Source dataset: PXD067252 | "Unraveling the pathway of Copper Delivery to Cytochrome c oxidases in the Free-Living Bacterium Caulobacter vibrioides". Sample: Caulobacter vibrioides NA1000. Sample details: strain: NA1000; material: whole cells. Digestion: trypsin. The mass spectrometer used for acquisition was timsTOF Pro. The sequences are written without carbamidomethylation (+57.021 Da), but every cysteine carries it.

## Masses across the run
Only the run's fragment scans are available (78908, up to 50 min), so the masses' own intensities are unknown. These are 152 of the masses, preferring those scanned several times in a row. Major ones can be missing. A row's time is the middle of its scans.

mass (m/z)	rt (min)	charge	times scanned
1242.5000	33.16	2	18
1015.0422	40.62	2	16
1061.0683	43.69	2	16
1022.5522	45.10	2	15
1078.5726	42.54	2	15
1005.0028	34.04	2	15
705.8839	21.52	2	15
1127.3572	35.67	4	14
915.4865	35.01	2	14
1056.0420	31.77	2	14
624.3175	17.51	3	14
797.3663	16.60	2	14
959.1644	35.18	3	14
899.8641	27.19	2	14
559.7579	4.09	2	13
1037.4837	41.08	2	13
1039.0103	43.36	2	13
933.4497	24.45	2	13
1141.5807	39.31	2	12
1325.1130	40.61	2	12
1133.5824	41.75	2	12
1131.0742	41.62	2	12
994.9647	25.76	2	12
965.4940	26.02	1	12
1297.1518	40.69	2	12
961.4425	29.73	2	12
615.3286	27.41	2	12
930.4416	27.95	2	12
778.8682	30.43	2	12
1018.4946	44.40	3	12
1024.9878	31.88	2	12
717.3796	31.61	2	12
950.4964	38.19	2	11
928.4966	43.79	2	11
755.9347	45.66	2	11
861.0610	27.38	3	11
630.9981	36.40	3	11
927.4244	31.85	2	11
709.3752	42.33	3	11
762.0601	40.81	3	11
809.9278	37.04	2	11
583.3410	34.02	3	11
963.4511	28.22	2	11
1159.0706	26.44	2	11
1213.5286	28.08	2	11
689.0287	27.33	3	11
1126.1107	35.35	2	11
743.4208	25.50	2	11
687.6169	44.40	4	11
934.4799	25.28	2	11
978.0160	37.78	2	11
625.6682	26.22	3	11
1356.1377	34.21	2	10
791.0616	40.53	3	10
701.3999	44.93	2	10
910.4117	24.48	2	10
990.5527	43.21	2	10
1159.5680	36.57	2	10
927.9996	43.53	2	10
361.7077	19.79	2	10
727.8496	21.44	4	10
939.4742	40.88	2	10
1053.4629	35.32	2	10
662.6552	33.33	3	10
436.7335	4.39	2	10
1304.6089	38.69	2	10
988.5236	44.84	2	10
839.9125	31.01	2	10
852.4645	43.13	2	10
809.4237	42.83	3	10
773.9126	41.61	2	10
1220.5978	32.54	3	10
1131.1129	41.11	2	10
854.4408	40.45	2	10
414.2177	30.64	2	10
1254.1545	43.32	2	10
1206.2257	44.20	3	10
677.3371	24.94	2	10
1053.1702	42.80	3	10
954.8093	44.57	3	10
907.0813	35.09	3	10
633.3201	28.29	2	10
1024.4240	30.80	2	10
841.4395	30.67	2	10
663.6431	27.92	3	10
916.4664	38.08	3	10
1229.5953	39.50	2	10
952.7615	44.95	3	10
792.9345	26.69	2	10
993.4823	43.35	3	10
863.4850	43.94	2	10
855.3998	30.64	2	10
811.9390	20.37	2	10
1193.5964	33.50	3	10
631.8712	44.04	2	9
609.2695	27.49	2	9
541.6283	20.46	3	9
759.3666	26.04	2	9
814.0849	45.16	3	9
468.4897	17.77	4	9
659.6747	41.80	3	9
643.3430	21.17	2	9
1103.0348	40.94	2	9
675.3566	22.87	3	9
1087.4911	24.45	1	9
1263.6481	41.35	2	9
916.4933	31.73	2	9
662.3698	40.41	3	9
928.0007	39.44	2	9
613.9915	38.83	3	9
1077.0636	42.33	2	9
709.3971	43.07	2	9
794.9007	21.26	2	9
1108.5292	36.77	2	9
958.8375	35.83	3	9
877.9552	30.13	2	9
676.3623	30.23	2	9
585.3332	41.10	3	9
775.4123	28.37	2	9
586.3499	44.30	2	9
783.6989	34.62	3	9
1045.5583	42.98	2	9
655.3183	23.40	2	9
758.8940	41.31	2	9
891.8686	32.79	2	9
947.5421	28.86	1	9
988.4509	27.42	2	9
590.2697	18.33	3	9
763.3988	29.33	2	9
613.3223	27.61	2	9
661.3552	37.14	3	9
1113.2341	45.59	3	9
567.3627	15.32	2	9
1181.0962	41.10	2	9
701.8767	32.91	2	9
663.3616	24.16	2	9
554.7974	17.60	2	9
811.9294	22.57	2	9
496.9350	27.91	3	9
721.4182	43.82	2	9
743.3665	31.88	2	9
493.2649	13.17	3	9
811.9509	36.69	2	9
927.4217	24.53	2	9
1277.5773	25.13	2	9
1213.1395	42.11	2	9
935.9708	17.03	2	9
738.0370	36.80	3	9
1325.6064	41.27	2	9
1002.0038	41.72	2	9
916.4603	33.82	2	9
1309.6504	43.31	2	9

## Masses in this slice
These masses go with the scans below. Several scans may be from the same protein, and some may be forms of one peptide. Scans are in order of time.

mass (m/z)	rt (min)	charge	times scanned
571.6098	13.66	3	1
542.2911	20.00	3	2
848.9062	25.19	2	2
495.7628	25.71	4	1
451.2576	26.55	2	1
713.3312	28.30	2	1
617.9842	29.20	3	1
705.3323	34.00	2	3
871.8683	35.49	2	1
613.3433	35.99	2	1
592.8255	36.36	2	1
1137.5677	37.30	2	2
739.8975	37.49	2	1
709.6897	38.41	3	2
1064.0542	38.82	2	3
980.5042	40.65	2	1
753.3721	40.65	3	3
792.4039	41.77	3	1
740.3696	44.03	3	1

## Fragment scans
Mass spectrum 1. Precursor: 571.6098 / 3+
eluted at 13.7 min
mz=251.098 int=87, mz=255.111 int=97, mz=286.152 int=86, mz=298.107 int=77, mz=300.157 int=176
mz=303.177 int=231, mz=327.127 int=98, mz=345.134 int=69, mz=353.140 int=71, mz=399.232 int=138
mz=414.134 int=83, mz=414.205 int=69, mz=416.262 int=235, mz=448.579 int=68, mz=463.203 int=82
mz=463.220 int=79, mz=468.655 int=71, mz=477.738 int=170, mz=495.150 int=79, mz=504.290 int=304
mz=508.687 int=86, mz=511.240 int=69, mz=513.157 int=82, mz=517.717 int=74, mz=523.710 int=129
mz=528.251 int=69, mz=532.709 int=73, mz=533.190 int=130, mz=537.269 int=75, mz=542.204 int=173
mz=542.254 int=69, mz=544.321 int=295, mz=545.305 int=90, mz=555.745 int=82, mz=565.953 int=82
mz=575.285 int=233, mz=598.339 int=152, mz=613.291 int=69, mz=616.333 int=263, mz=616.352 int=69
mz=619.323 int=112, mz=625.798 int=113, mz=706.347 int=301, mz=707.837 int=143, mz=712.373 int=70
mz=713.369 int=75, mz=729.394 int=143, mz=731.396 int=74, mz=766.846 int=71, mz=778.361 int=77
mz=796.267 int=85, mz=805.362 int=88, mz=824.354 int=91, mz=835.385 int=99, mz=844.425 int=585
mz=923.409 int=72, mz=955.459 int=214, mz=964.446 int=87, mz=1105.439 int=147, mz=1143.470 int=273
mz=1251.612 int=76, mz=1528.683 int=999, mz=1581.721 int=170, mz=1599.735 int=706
Marked peaks: 504.29 (y5) | 619.32 (y6) | 706.35 (y7) | 835.39 (y8) | 964.45 (y9) | 575.29 (y11^2) | 625.80 (y12^2) | 1528.68 (y14) | 1599.74 (y15) | 300.16 (b3) | 463.22 (b4) | 1581.72 (y15-H2O)
Top candidate: IADYTGKEESDGSGRK (high, 99%)

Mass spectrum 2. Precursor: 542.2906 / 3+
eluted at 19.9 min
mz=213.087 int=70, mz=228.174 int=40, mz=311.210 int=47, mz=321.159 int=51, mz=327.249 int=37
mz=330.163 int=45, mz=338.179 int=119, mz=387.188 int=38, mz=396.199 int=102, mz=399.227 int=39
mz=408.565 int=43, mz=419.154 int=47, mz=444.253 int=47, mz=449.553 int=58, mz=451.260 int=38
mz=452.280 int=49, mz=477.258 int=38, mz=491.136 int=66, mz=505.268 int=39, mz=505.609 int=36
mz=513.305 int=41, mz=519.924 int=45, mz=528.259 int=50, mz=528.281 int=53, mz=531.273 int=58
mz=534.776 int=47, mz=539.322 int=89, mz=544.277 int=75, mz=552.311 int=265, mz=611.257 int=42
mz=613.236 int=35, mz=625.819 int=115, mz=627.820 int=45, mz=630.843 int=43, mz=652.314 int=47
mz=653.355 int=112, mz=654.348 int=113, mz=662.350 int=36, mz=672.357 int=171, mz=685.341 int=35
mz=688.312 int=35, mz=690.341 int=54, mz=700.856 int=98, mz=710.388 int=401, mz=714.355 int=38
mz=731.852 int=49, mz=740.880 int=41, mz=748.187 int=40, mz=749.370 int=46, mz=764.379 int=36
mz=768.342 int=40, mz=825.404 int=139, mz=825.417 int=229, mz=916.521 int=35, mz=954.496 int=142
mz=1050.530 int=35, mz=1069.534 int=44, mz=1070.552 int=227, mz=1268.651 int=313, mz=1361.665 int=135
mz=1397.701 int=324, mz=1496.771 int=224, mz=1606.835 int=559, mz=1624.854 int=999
Marked peaks: 477.26 (y9^2) | 1397.70 (y14) | 1496.77 (y15) | 228.17 (b2) | 672.36 (b7) | 630.84 (b13^2) | 505.27 (y5-H2O) | 690.34 (y14-H2O^2) | 311.21 (b3-H2O) | 654.35 (b7-H2O)
Top candidate: KVTQGASLM[+15.9949]AVSAFAK (medium, 70%) or other (very low, 30%)

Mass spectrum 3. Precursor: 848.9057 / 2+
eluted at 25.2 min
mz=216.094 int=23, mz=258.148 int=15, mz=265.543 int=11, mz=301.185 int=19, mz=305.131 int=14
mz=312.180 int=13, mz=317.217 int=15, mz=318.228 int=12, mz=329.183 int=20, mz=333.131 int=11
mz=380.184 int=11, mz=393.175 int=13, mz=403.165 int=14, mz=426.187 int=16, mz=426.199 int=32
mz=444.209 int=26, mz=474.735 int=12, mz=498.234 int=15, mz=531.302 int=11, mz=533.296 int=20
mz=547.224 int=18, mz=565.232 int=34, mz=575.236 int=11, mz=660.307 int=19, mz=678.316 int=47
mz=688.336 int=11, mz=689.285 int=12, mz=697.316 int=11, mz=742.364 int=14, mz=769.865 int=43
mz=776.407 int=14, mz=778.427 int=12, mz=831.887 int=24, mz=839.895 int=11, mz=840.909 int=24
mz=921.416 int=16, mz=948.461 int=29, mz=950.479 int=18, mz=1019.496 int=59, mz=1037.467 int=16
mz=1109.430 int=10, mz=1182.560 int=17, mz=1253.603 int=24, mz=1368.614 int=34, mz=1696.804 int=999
Marked peaks: 317.22 (y3) | 533.30 (y5) | 776.41 (y7) | 948.46 (y9) | 474.74 (y9^2) | 1019.50 (y10) | 1182.56 (y11) | 1253.60 (y12) | 1368.61 (y13) | 769.87 (y15^2) | 216.09 (b3) | 329.18 (b4) | 444.21 (b5) | 678.32 (b7) | 426.20 (b5-H2O) | 660.31 (b7-H2O) | 301.19 (a4) | 839.90 (parent-H2O^2) | 1696.80 (parent)
Top candidate: SAGIDAYAGDKDTDGLK (high, 99%)

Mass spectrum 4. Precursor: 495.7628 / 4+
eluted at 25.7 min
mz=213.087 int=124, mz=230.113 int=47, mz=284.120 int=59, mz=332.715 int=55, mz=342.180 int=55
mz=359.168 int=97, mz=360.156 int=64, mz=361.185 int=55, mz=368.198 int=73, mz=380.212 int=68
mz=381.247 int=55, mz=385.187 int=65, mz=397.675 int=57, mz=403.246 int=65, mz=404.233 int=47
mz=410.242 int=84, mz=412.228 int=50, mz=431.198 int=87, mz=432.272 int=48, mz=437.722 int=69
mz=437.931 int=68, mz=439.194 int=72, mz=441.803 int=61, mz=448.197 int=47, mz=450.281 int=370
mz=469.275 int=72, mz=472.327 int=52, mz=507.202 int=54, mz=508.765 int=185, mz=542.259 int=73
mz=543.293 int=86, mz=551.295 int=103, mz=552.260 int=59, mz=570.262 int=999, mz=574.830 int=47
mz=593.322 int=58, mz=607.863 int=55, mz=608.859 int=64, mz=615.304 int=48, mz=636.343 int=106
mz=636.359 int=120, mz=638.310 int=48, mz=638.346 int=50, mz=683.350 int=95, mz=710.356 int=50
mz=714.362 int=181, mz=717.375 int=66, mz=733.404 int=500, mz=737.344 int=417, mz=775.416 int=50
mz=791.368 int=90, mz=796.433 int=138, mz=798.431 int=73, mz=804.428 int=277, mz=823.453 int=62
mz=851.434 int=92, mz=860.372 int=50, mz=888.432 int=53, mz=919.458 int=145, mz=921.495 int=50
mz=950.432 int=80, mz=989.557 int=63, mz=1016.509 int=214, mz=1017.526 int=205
Marked peaks: 450.28 (y3) | 636.34 (y5) | 733.40 (y6) | 804.43 (y7) | 919.46 (y8) | 1016.51 (y9) | 508.77 (y9^2) | 796.43 (b7) | 432.27 (y3-H2O) | 359.17 (int SDR)
Top candidate: LISDRPNPAPDAPADFRK (fairly high, 90%)

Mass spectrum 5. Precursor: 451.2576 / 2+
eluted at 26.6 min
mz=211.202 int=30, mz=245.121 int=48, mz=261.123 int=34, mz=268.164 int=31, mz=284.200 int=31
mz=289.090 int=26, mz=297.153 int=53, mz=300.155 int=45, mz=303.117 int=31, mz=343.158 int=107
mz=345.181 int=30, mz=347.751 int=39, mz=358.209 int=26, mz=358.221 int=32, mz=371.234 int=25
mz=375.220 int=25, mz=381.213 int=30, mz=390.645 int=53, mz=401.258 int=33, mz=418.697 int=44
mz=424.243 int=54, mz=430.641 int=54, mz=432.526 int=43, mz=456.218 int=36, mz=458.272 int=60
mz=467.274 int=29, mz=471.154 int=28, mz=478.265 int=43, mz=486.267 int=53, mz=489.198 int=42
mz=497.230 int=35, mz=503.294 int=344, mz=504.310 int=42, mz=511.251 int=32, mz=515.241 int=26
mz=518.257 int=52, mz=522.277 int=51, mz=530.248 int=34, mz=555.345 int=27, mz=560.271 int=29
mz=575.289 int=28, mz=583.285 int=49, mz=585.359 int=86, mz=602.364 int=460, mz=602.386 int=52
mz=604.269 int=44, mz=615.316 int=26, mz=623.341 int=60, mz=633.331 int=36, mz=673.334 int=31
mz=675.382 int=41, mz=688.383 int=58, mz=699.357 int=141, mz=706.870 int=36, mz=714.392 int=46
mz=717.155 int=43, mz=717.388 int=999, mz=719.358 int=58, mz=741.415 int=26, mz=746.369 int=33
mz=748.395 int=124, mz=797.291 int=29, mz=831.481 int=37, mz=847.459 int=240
Marked peaks: 503.29 (y4) | 602.36 (y5) | 717.39 (y6) | 300.16 (b3) | 245.12 (y2-NH3) | 358.21 (y3-NH3) | 486.27 (y4-NH3) | 381.21 (b4-H2O) | 623.34 (b6-NH3)
Top candidate: AIDVQISR (fairly high, 90%)

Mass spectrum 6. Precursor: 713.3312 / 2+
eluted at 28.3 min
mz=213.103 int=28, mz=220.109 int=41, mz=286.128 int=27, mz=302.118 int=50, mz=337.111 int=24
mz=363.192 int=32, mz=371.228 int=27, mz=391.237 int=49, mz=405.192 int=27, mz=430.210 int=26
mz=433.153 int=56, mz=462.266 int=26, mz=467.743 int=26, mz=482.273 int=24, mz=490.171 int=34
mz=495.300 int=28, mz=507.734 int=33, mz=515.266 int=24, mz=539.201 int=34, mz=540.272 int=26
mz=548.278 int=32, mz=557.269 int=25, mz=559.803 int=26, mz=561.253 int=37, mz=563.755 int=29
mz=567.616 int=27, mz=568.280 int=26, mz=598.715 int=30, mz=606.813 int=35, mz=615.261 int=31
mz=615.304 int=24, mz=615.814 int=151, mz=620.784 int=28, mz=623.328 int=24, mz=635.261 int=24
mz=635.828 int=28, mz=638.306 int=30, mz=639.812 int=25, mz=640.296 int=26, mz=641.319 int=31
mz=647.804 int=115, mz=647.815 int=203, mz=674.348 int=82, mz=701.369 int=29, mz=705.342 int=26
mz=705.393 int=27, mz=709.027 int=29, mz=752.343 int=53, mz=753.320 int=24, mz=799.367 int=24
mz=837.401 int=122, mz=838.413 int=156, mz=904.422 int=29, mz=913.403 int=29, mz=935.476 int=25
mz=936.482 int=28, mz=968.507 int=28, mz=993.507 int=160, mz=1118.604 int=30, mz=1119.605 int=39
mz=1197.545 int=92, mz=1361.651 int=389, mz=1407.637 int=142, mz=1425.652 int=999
Marked peaks: 674.35 (y5) | 837.40 (y6) | 936.48 (y7) | 993.51 (y8) | 1197.55 (y10) | 647.80 (y11^2) | 433.15 (b4) | 490.17 (b5)
Top candidate: MPGM[+15.9949]GVYEEQIR (high, 98%)

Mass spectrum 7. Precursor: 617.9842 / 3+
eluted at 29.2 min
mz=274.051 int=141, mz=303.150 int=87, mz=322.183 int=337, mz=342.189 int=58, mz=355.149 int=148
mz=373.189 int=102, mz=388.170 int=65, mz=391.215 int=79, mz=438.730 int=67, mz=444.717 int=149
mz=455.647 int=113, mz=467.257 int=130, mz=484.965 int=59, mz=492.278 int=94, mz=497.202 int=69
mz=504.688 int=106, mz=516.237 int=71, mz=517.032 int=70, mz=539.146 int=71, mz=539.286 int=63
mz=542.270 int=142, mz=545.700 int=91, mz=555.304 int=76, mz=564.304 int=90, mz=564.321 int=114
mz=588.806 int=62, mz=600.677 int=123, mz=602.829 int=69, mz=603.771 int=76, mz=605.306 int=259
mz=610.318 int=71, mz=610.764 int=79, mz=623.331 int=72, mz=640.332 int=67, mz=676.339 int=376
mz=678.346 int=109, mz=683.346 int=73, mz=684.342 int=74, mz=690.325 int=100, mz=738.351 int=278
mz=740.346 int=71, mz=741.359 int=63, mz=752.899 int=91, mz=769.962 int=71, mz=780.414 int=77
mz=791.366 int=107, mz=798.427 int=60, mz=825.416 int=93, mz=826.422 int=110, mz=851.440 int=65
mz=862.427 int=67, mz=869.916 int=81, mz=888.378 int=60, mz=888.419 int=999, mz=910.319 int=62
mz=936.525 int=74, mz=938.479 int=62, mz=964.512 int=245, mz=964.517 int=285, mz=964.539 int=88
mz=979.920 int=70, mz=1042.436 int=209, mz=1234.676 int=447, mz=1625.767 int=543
Relative to scan 4, this peptide measures about 128.09 Da lighter. Shifted by that mass: scan 4's y3 to 322.18 (y2 here), y6 to 605.31 (y5 here), y7 to 676.34 (y6 here), y8 to 791.37 (y7 here), y9 to 888.42 (y8 here).
Marked peaks: 322.18 (y2) | 605.31 (y5) | 303.15 (y5^2) | 676.34 (y6) | 791.37 (y7) | 888.42 (y8) | 444.72 (y8^2) | 1625.77 (y15) | 869.92 (y16^2) | 964.52 (b9) | 588.81 (b11^2) | 438.73 (b8-NH3^2) | 936.53 (a9)
Top candidate: LISDRPNPAPDAPADFR (fairly high, 90%)

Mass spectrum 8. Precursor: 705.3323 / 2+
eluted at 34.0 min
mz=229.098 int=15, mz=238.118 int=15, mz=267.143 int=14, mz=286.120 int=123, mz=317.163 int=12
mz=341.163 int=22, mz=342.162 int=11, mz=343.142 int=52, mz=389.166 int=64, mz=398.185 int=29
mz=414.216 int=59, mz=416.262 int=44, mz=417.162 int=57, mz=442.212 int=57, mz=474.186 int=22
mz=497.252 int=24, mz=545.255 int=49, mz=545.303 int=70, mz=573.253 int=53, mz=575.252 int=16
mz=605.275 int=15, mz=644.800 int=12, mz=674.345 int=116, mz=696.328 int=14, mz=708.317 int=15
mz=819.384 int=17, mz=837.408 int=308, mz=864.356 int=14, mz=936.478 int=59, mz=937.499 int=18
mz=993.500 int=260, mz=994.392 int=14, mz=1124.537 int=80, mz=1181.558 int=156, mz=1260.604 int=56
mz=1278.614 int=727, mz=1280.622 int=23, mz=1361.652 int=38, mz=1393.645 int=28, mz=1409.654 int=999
Relative to scan 6, the neutral mass is about 16.00 Da lighter. The peaks in common include that scan's y5, y6, y7 and y8. Shifted by that mass: scan 6's b4 to 417.16, b5 to 474.19, y10 to 1181.56.
Marked peaks: 416.26 (y3) | 545.30 (y4) | 674.35 (y5) | 837.41 (y6) | 936.48 (y7) | 993.50 (y8) | 497.25 (y8^2) | 1124.54 (y9) | 1181.56 (y10) | 1278.61 (y11) | 229.10 (b2) | 286.12 (b3) | 417.16 (b4) | 474.19 (b5) | 573.25 (b6) | 994.39 (b9) | 1260.60 (y11-H2O) | 389.17 (a4) | 545.26 (a6) | 696.33 (parent-H2O^2) | 1409.65 (parent) | 343.14 (int PGMG) | 442.21 (int PGMGV) | 605.28 (int PGMGVY)
Top candidate: MPGMGVYEEQIR (high, 99%)

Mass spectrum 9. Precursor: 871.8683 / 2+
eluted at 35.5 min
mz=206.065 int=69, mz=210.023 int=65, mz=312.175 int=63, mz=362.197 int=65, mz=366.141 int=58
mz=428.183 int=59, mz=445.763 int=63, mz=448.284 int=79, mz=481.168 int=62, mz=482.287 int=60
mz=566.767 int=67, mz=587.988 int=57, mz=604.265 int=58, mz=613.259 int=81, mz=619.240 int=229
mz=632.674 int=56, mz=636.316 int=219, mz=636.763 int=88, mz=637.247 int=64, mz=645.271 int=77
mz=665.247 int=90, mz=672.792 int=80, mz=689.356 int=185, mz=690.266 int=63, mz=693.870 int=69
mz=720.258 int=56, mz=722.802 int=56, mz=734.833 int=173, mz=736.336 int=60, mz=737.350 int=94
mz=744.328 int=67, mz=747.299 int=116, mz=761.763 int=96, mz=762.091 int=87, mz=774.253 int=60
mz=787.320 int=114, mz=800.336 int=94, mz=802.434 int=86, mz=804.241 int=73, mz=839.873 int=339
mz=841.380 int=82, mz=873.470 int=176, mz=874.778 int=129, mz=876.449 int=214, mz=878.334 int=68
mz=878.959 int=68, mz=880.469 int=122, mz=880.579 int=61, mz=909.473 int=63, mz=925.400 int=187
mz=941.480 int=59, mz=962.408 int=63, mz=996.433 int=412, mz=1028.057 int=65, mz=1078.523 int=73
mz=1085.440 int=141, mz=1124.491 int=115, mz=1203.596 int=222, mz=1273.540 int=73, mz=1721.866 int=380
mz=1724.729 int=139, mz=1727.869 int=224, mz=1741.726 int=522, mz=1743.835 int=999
Marked peaks: 925.40 (y7) | 996.43 (y8) | 1124.49 (y10) | 619.24 (b6) | 747.30 (b8)
Top candidate: AVDDAM[+15.9949]GAACEFAGWR (fairly high, 90%)

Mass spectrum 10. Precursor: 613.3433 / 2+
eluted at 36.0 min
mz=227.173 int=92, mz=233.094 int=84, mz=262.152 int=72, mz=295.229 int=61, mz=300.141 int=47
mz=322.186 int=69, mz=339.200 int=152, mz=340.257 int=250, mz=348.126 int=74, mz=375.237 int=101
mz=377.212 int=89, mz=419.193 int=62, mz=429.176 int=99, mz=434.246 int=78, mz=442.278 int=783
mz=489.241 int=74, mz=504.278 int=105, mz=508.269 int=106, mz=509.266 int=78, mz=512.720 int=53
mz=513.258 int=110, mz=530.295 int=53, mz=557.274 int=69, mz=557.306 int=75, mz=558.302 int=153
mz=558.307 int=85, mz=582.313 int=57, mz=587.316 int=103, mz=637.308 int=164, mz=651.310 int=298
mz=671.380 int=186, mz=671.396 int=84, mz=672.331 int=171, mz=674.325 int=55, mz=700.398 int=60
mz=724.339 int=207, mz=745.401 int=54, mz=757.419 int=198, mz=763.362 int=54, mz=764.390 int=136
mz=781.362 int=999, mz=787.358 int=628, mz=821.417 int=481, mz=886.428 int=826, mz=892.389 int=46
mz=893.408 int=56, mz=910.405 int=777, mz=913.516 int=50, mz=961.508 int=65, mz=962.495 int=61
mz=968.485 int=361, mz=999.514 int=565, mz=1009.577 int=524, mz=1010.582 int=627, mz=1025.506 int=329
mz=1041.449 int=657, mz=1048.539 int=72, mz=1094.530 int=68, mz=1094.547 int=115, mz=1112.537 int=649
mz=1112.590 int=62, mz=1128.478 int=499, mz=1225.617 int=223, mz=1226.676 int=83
Marked peaks: 442.28 (y4) | 557.31 (y5) | 672.33 (y6) | 787.36 (y7) | 886.43 (y8) | 999.51 (y9) | 1112.59 (y10) | 227.17 (b2) | 340.26 (b3)
Top candidate: ILIVDDDPGIR (high, 99%)
Likely interfering peptide: VSMEGSEWFR (2+), giving 322.19 (y2) | 508.27 (y3) | 637.31 (y4) | 724.34 (y5) | 781.36 (y6) | 910.41 (y7) | 1041.45 (y8) | 1128.48 (y9)

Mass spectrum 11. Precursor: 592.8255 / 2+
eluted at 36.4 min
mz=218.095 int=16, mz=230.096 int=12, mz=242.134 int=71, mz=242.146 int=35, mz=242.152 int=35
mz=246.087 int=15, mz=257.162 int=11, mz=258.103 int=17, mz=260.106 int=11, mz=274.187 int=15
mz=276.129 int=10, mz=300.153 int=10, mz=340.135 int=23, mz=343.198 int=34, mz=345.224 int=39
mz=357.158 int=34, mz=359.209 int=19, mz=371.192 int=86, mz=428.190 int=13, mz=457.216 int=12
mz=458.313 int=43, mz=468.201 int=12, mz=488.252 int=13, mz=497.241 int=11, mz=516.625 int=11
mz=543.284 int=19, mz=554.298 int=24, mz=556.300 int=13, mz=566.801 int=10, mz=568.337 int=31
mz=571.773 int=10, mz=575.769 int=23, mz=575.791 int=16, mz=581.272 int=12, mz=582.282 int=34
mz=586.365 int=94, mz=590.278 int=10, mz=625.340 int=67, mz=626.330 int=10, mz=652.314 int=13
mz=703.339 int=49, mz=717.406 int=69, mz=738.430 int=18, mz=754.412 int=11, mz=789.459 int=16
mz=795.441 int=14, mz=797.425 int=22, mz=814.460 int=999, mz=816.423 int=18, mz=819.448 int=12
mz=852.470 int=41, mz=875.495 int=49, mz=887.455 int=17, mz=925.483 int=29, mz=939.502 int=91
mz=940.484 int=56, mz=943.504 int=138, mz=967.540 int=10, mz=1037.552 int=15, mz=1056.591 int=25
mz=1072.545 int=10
Marked peaks: 274.19 (y2) | 345.22 (y3) | 458.31 (y4) | 586.37 (y5) | 717.41 (y6) | 359.21 (y6^2) | 814.46 (y7) | 943.50 (y8) | 1056.59 (y9) | 242.15 (b3) | 371.19 (b4) | 257.16 (y2-NH3) | 797.43 (y7-NH3) | 925.48 (y8-H2O) | 581.27 (b6-H2O) | 343.20 (a4) | 260.11 (int MQ) | 357.16 (int PMQ)
Top candidate: GALEPMQLAVR (high, 99%)

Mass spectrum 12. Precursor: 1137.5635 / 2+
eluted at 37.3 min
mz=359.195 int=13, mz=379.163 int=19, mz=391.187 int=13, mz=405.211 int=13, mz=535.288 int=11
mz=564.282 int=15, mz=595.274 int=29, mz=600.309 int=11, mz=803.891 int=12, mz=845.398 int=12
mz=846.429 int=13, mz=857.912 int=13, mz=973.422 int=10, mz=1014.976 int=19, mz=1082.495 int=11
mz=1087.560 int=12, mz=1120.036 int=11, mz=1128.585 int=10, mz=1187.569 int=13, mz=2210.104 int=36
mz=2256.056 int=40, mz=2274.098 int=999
Marked peaks: 595.27 (y5) | 1087.56 (y9) | 1187.57 (b11) | 1014.98 (b18^2) | 803.89 (y14-H2O^2) | 2274.10 (parent)
Top candidate: LYNTASSSYVTLEHLSDM[+15.9949]VK (low, 60%) or other (low, 40%)

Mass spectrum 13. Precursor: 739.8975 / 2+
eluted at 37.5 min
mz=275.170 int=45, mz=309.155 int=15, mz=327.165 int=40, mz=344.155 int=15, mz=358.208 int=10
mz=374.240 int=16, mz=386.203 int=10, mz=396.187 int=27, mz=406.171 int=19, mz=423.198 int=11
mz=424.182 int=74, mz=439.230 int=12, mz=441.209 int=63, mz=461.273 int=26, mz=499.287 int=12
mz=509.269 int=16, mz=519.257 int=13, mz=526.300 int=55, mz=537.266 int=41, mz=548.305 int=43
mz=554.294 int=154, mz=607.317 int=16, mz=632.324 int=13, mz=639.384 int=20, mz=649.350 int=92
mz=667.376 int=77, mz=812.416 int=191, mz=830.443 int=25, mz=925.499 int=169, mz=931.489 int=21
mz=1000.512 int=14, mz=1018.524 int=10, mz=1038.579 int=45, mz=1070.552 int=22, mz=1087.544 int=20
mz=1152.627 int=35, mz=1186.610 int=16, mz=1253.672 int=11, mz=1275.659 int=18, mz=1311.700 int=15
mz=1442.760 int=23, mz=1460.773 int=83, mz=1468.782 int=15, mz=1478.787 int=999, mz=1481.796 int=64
Marked peaks: 925.50 (y9) | 1152.63 (y11) | 327.17 (b4) | 554.29 (b6) | 309.16 (b4-H2O) | 1478.79 (parent)
Top candidate: PASAARASFAAFGVR (low, 60%) or other (low, 40%)

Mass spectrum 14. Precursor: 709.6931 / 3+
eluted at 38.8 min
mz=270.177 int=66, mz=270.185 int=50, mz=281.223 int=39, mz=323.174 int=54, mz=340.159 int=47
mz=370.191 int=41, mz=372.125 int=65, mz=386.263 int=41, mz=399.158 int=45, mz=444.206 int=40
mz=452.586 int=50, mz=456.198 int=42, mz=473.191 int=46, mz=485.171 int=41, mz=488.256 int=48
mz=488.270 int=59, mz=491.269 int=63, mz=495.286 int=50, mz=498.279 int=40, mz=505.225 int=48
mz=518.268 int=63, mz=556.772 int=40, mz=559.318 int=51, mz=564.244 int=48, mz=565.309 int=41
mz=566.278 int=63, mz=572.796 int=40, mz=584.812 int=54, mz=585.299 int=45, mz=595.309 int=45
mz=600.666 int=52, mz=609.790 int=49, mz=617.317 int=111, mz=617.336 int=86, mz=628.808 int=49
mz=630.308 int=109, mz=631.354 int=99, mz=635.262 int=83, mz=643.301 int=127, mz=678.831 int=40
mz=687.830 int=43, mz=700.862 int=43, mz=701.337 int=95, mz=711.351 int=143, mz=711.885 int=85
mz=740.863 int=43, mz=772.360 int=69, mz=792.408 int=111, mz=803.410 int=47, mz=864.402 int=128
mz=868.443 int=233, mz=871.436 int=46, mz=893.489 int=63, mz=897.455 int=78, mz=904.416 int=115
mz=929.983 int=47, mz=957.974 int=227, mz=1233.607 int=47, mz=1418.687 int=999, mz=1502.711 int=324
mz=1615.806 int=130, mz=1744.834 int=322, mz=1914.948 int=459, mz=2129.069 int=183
Marked peaks: 643.30 (y5) | 868.44 (y7) | 491.27 (y8^2) | 572.80 (y9^2) | 630.31 (y10^2) | 687.83 (y11^2) | 1502.71 (y13) | 1615.81 (y14) | 1744.83 (y15) | 1914.95 (y17) | 957.97 (y17^2) | 270.19 (b3) | 871.44 (b16^2) | 678.83 (y11-H2O^2) | 864.40 (y15-NH3^2)
Top candidate: IVGLELGADDYLPKPCNPR (fairly high, 90%)

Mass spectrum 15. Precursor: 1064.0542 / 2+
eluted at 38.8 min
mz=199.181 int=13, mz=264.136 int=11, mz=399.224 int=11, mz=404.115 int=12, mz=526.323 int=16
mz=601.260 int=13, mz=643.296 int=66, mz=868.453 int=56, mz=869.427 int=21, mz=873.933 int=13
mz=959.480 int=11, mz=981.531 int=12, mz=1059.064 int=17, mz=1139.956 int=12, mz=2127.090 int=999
Marked peaks: 643.30 (y5) | 868.45 (y7) | 981.53 (y8) | 2127.09 (parent)
Top candidate: IVGLELGADDYLPKPCNPR (low, 60%) or other (low, 40%)

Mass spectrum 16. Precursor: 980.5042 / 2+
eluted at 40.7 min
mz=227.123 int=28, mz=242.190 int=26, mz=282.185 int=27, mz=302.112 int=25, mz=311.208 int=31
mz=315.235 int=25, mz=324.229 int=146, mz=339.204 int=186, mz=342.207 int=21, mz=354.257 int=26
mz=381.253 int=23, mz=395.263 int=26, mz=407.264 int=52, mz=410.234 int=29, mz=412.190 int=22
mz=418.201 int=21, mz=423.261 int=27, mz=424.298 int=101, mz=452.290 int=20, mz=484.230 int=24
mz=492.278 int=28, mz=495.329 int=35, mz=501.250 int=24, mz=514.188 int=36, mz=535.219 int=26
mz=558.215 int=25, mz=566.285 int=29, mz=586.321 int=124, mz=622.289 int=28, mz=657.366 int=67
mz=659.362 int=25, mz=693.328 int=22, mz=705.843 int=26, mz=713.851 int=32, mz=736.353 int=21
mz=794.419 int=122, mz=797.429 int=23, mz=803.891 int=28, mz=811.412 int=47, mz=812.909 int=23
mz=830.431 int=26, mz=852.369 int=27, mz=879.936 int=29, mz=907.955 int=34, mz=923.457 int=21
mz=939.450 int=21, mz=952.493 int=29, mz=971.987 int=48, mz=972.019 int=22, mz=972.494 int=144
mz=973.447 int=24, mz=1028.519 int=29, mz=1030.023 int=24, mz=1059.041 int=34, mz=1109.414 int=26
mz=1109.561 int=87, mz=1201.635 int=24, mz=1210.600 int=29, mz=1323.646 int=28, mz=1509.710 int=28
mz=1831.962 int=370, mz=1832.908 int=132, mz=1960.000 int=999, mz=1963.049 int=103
Marked peaks: 423.26 (y3) | 586.32 (y4) | 657.37 (y5) | 794.42 (y6) | 923.46 (y7) | 1109.56 (y8) | 1323.65 (y10) | 811.41 (y13^2) | 1831.96 (y15) | 339.20 (b4) | 452.29 (b5) | 242.19 (y2-H2O) | 907.96 (y15-NH3^2) | 311.21 (a4) | 971.99 (parent-NH3^2) | 1960.00 (parent) | 282.19 (int API) | 324.23 (int PIL)
Top candidate: GAPILANDVWEHAYYLK (high, 99%)

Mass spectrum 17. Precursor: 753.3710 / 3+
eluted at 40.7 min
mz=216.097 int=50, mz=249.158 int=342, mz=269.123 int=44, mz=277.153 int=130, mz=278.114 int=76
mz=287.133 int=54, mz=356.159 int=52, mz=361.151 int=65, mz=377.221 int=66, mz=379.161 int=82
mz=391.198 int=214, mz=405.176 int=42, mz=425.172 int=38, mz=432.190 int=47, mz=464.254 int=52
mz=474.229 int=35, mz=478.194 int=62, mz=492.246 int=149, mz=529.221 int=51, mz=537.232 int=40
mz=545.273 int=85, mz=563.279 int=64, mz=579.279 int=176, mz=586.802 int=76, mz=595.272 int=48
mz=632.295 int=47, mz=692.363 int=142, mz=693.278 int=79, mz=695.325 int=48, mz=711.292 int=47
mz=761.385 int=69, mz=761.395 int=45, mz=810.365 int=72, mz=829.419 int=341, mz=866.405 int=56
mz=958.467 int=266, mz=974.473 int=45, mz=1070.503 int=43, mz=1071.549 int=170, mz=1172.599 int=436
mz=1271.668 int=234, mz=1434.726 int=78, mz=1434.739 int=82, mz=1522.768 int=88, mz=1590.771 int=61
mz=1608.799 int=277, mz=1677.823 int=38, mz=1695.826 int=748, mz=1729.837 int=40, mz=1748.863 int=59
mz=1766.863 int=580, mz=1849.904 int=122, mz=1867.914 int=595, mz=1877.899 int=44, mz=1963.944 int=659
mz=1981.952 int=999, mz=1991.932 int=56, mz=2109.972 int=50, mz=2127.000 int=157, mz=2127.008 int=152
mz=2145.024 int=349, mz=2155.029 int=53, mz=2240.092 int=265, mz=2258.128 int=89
Marked peaks: 377.22 (y3) | 579.28 (y5) | 692.36 (y6) | 829.42 (y7) | 958.47 (y8) | 1071.55 (y9) | 1172.60 (y10) | 586.80 (y10^2) | 1271.67 (y11) | 1434.73 (y12) | 761.39 (y13^2) | 1608.80 (y14) | 1695.83 (y15) | 1867.91 (y17) | 1981.95 (y18) | 2145.02 (y19) | 277.15 (b2) | 391.20 (b3) | 492.25 (b4) | 563.28 (b5) | 1766.86 (b16) | 1590.77 (y14-H2O) | 1677.82 (y15-H2O) | 1849.90 (y17-H2O) | 1963.94 (y18-H2O) | 2127.01 (y19-H2O) | 474.23 (b4-H2O) | 545.27 (b5-H2O) | 1748.86 (b16-H2O) | 249.16 (a2) | 464.25 (a4) | 216.10 (int NT) | 269.12 (int NTA-H2O) | 278.11 (int YN) | 287.13 (int NTA) | 361.15 (int YNT-H2O) | 379.16 (int YNT)
Top candidate: LYNTASSSYVTLEHLSDMVK (high, 99%)

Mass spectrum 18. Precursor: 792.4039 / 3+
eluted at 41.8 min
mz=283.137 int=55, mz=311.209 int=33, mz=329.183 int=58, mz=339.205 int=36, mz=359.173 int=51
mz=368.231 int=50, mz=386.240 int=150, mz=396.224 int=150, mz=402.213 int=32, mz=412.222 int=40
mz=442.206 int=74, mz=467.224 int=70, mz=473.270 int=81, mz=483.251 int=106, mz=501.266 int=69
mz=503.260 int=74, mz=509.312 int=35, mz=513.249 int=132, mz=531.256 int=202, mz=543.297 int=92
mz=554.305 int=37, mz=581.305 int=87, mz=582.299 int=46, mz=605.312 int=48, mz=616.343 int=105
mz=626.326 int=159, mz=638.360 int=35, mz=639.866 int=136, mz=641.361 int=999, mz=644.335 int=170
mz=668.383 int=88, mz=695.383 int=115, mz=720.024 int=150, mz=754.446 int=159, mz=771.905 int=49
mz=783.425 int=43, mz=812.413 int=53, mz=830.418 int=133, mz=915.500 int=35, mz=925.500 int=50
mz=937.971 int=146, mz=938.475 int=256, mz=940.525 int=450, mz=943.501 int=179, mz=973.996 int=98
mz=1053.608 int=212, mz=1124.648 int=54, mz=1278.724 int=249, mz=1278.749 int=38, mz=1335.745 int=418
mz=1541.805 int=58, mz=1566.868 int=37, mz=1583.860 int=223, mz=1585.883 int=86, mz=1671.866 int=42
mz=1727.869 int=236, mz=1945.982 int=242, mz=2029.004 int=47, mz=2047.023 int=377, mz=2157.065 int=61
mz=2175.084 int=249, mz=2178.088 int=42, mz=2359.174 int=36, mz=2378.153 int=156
Marked peaks: 1541.81 (y14) | 1727.87 (y16) | 937.97 (y17^2) | 1945.98 (y18) | 2047.02 (y19) | 2175.08 (y20) | 329.18 (b3) | 501.27 (b5) | 2029.00 (y19-H2O) | 2157.07 (y20-H2O) | 412.22 (b4-H2O) | 938.48 (y17^2 13C)
Top candidate: TVQTAFGEADNALVQLAADERR (fairly high, 90%)
Likely interfering peptide: TFGPGAIWIPASPAAK (2+), giving 386.24 (y4) | 473.27 (y5) | 531.26 (b6) | 641.36 (y7) | 754.45 (y8) | 830.42 (b8) | 940.53 (y9) | 943.50 (b9) | 1053.61 (y10) | 1124.65 (y11) | 1278.72 (y13) | 1335.75 (y14)

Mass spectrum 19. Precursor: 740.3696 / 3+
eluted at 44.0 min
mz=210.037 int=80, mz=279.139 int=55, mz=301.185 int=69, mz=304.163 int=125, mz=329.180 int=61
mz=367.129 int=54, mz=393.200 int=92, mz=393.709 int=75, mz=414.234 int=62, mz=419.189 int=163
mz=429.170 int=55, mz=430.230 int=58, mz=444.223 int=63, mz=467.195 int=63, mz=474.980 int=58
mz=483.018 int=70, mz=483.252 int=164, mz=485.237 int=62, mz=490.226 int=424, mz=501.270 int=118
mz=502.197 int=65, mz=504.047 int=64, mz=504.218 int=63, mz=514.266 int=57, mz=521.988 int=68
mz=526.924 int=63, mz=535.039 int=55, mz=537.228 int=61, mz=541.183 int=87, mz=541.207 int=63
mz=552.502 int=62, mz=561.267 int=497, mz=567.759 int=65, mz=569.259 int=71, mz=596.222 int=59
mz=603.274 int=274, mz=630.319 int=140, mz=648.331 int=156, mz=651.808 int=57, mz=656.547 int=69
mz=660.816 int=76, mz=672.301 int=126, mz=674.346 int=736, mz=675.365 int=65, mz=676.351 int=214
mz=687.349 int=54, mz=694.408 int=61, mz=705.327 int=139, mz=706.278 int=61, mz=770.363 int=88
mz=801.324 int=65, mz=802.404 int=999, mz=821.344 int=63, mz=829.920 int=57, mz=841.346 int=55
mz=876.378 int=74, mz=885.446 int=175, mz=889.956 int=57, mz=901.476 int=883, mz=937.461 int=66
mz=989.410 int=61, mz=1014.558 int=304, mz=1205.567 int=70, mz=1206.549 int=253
Marked peaks: 304.16 (y2) | 419.19 (y3) | 490.23 (y4) | 561.27 (y5) | 674.35 (y6) | 802.40 (y7) | 901.48 (y8) | 1014.56 (y9) | 329.18 (b3) | 430.23 (b4) | 501.27 (b5) | 648.33 (b6) | 1205.57 (b12) | 393.20 (y7-NH3^2) | 937.46 (y18-NH3^2) | 483.25 (b5-H2O) | 630.32 (b6-H2O) | 687.35 (b7-H2O) | 301.19 (a3)
Top candidate: TVQTAFGEADNALVQLAADER (high, 99%)

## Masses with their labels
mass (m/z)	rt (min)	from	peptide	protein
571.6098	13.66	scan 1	IADYTGKEESDGSGRK	hfaB
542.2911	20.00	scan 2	KVTQGASLM[+15.9949]AVSAFAK (uncertain)	hfaB, if the peptide is right
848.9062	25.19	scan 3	SAGIDAYAGDKDTDGLK	hfaB
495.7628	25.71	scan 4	LISDRPNPAPDAPADFRK	hfaB
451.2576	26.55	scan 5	AIDVQISR	Regulatory protein VirG (A0A0H3C6V8)
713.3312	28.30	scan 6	MPGM[+15.9949]GVYEEQIR	Methyl-accepting chemotaxis protein (A0A0H3C4X3)
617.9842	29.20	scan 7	LISDRPNPAPDAPADFR	hfaB
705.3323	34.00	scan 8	MPGMGVYEEQIR	Methyl-accepting chemotaxis protein (A0A0H3C4X3)
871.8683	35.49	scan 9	AVDDAM[+15.9949]GAACEFAGWR	Regulatory protein VirG (A0A0H3C6V8)
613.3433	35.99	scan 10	ILIVDDDPGIR	Regulatory protein VirG (A0A0H3C6V8)
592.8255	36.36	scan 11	GALEPMQLAVR	hfaB
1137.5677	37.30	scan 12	LYNTASSSYVTLEHLSDM[+15.9949]VK (uncertain)	Methyl-accepting chemotaxis protein (A0A0H3C4X3), if the peptide is right
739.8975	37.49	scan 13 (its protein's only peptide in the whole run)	PASAARASFAAFGVR (uncertain)	Purine nucleoside permease, putative (Q9ABN9), if the peptide is right (rests on one peptide)
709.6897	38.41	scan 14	IVGLELGADDYLPKPCNPR	Regulatory protein VirG (A0A0H3C6V8)
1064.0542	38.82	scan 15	IVGLELGADDYLPKPCNPR (uncertain)	Regulatory protein VirG (A0A0H3C6V8), if the peptide is right
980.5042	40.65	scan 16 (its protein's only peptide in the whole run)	GAPILANDVWEHAYYLK	Superoxide dismutase (A0A0H3C8Y7) (rests on one peptide)
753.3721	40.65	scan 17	LYNTASSSYVTLEHLSDMVK	Methyl-accepting chemotaxis protein (A0A0H3C4X3)
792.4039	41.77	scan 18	TVQTAFGEADNALVQLAADERR	Outer membrane protein oprM (A0A0H3CB93)
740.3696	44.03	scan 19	TVQTAFGEADNALVQLAADER	Outer membrane protein oprM (A0A0H3CB93)

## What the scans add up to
- Scans 1, 3, 4, 7 and 11: 5 peptides of Putative transcription activator protein HfaB (hfaB, P27343). These scans cover residues 75-90, 130-147, 173-189 and 250-260 of its 337 residues. Scan 2 may belong here too.
- Scans 5, 9, 10 and 14: 4 peptides of Regulatory protein VirG (CCNA_01240, A0A0H3C6V8). These scans cover residues 22-32, 107-125, 143-158 and 215-222 of its 254 residues. Scan 15 may belong here too.
- Scans 6, 8 and 17: 2 peptides of Methyl-accepting chemotaxis protein (CCNA_00543, A0A0H3C4X3). These scans cover residues 32-51 and 139-150 of its 216 residues. Scan 12 may belong here too.
- Scans 18 and 19: 2 peptides of Outer membrane protein oprM (CCNA_03299, A0A0H3CB93). These scans cover residues 402-423 of its 503 residues.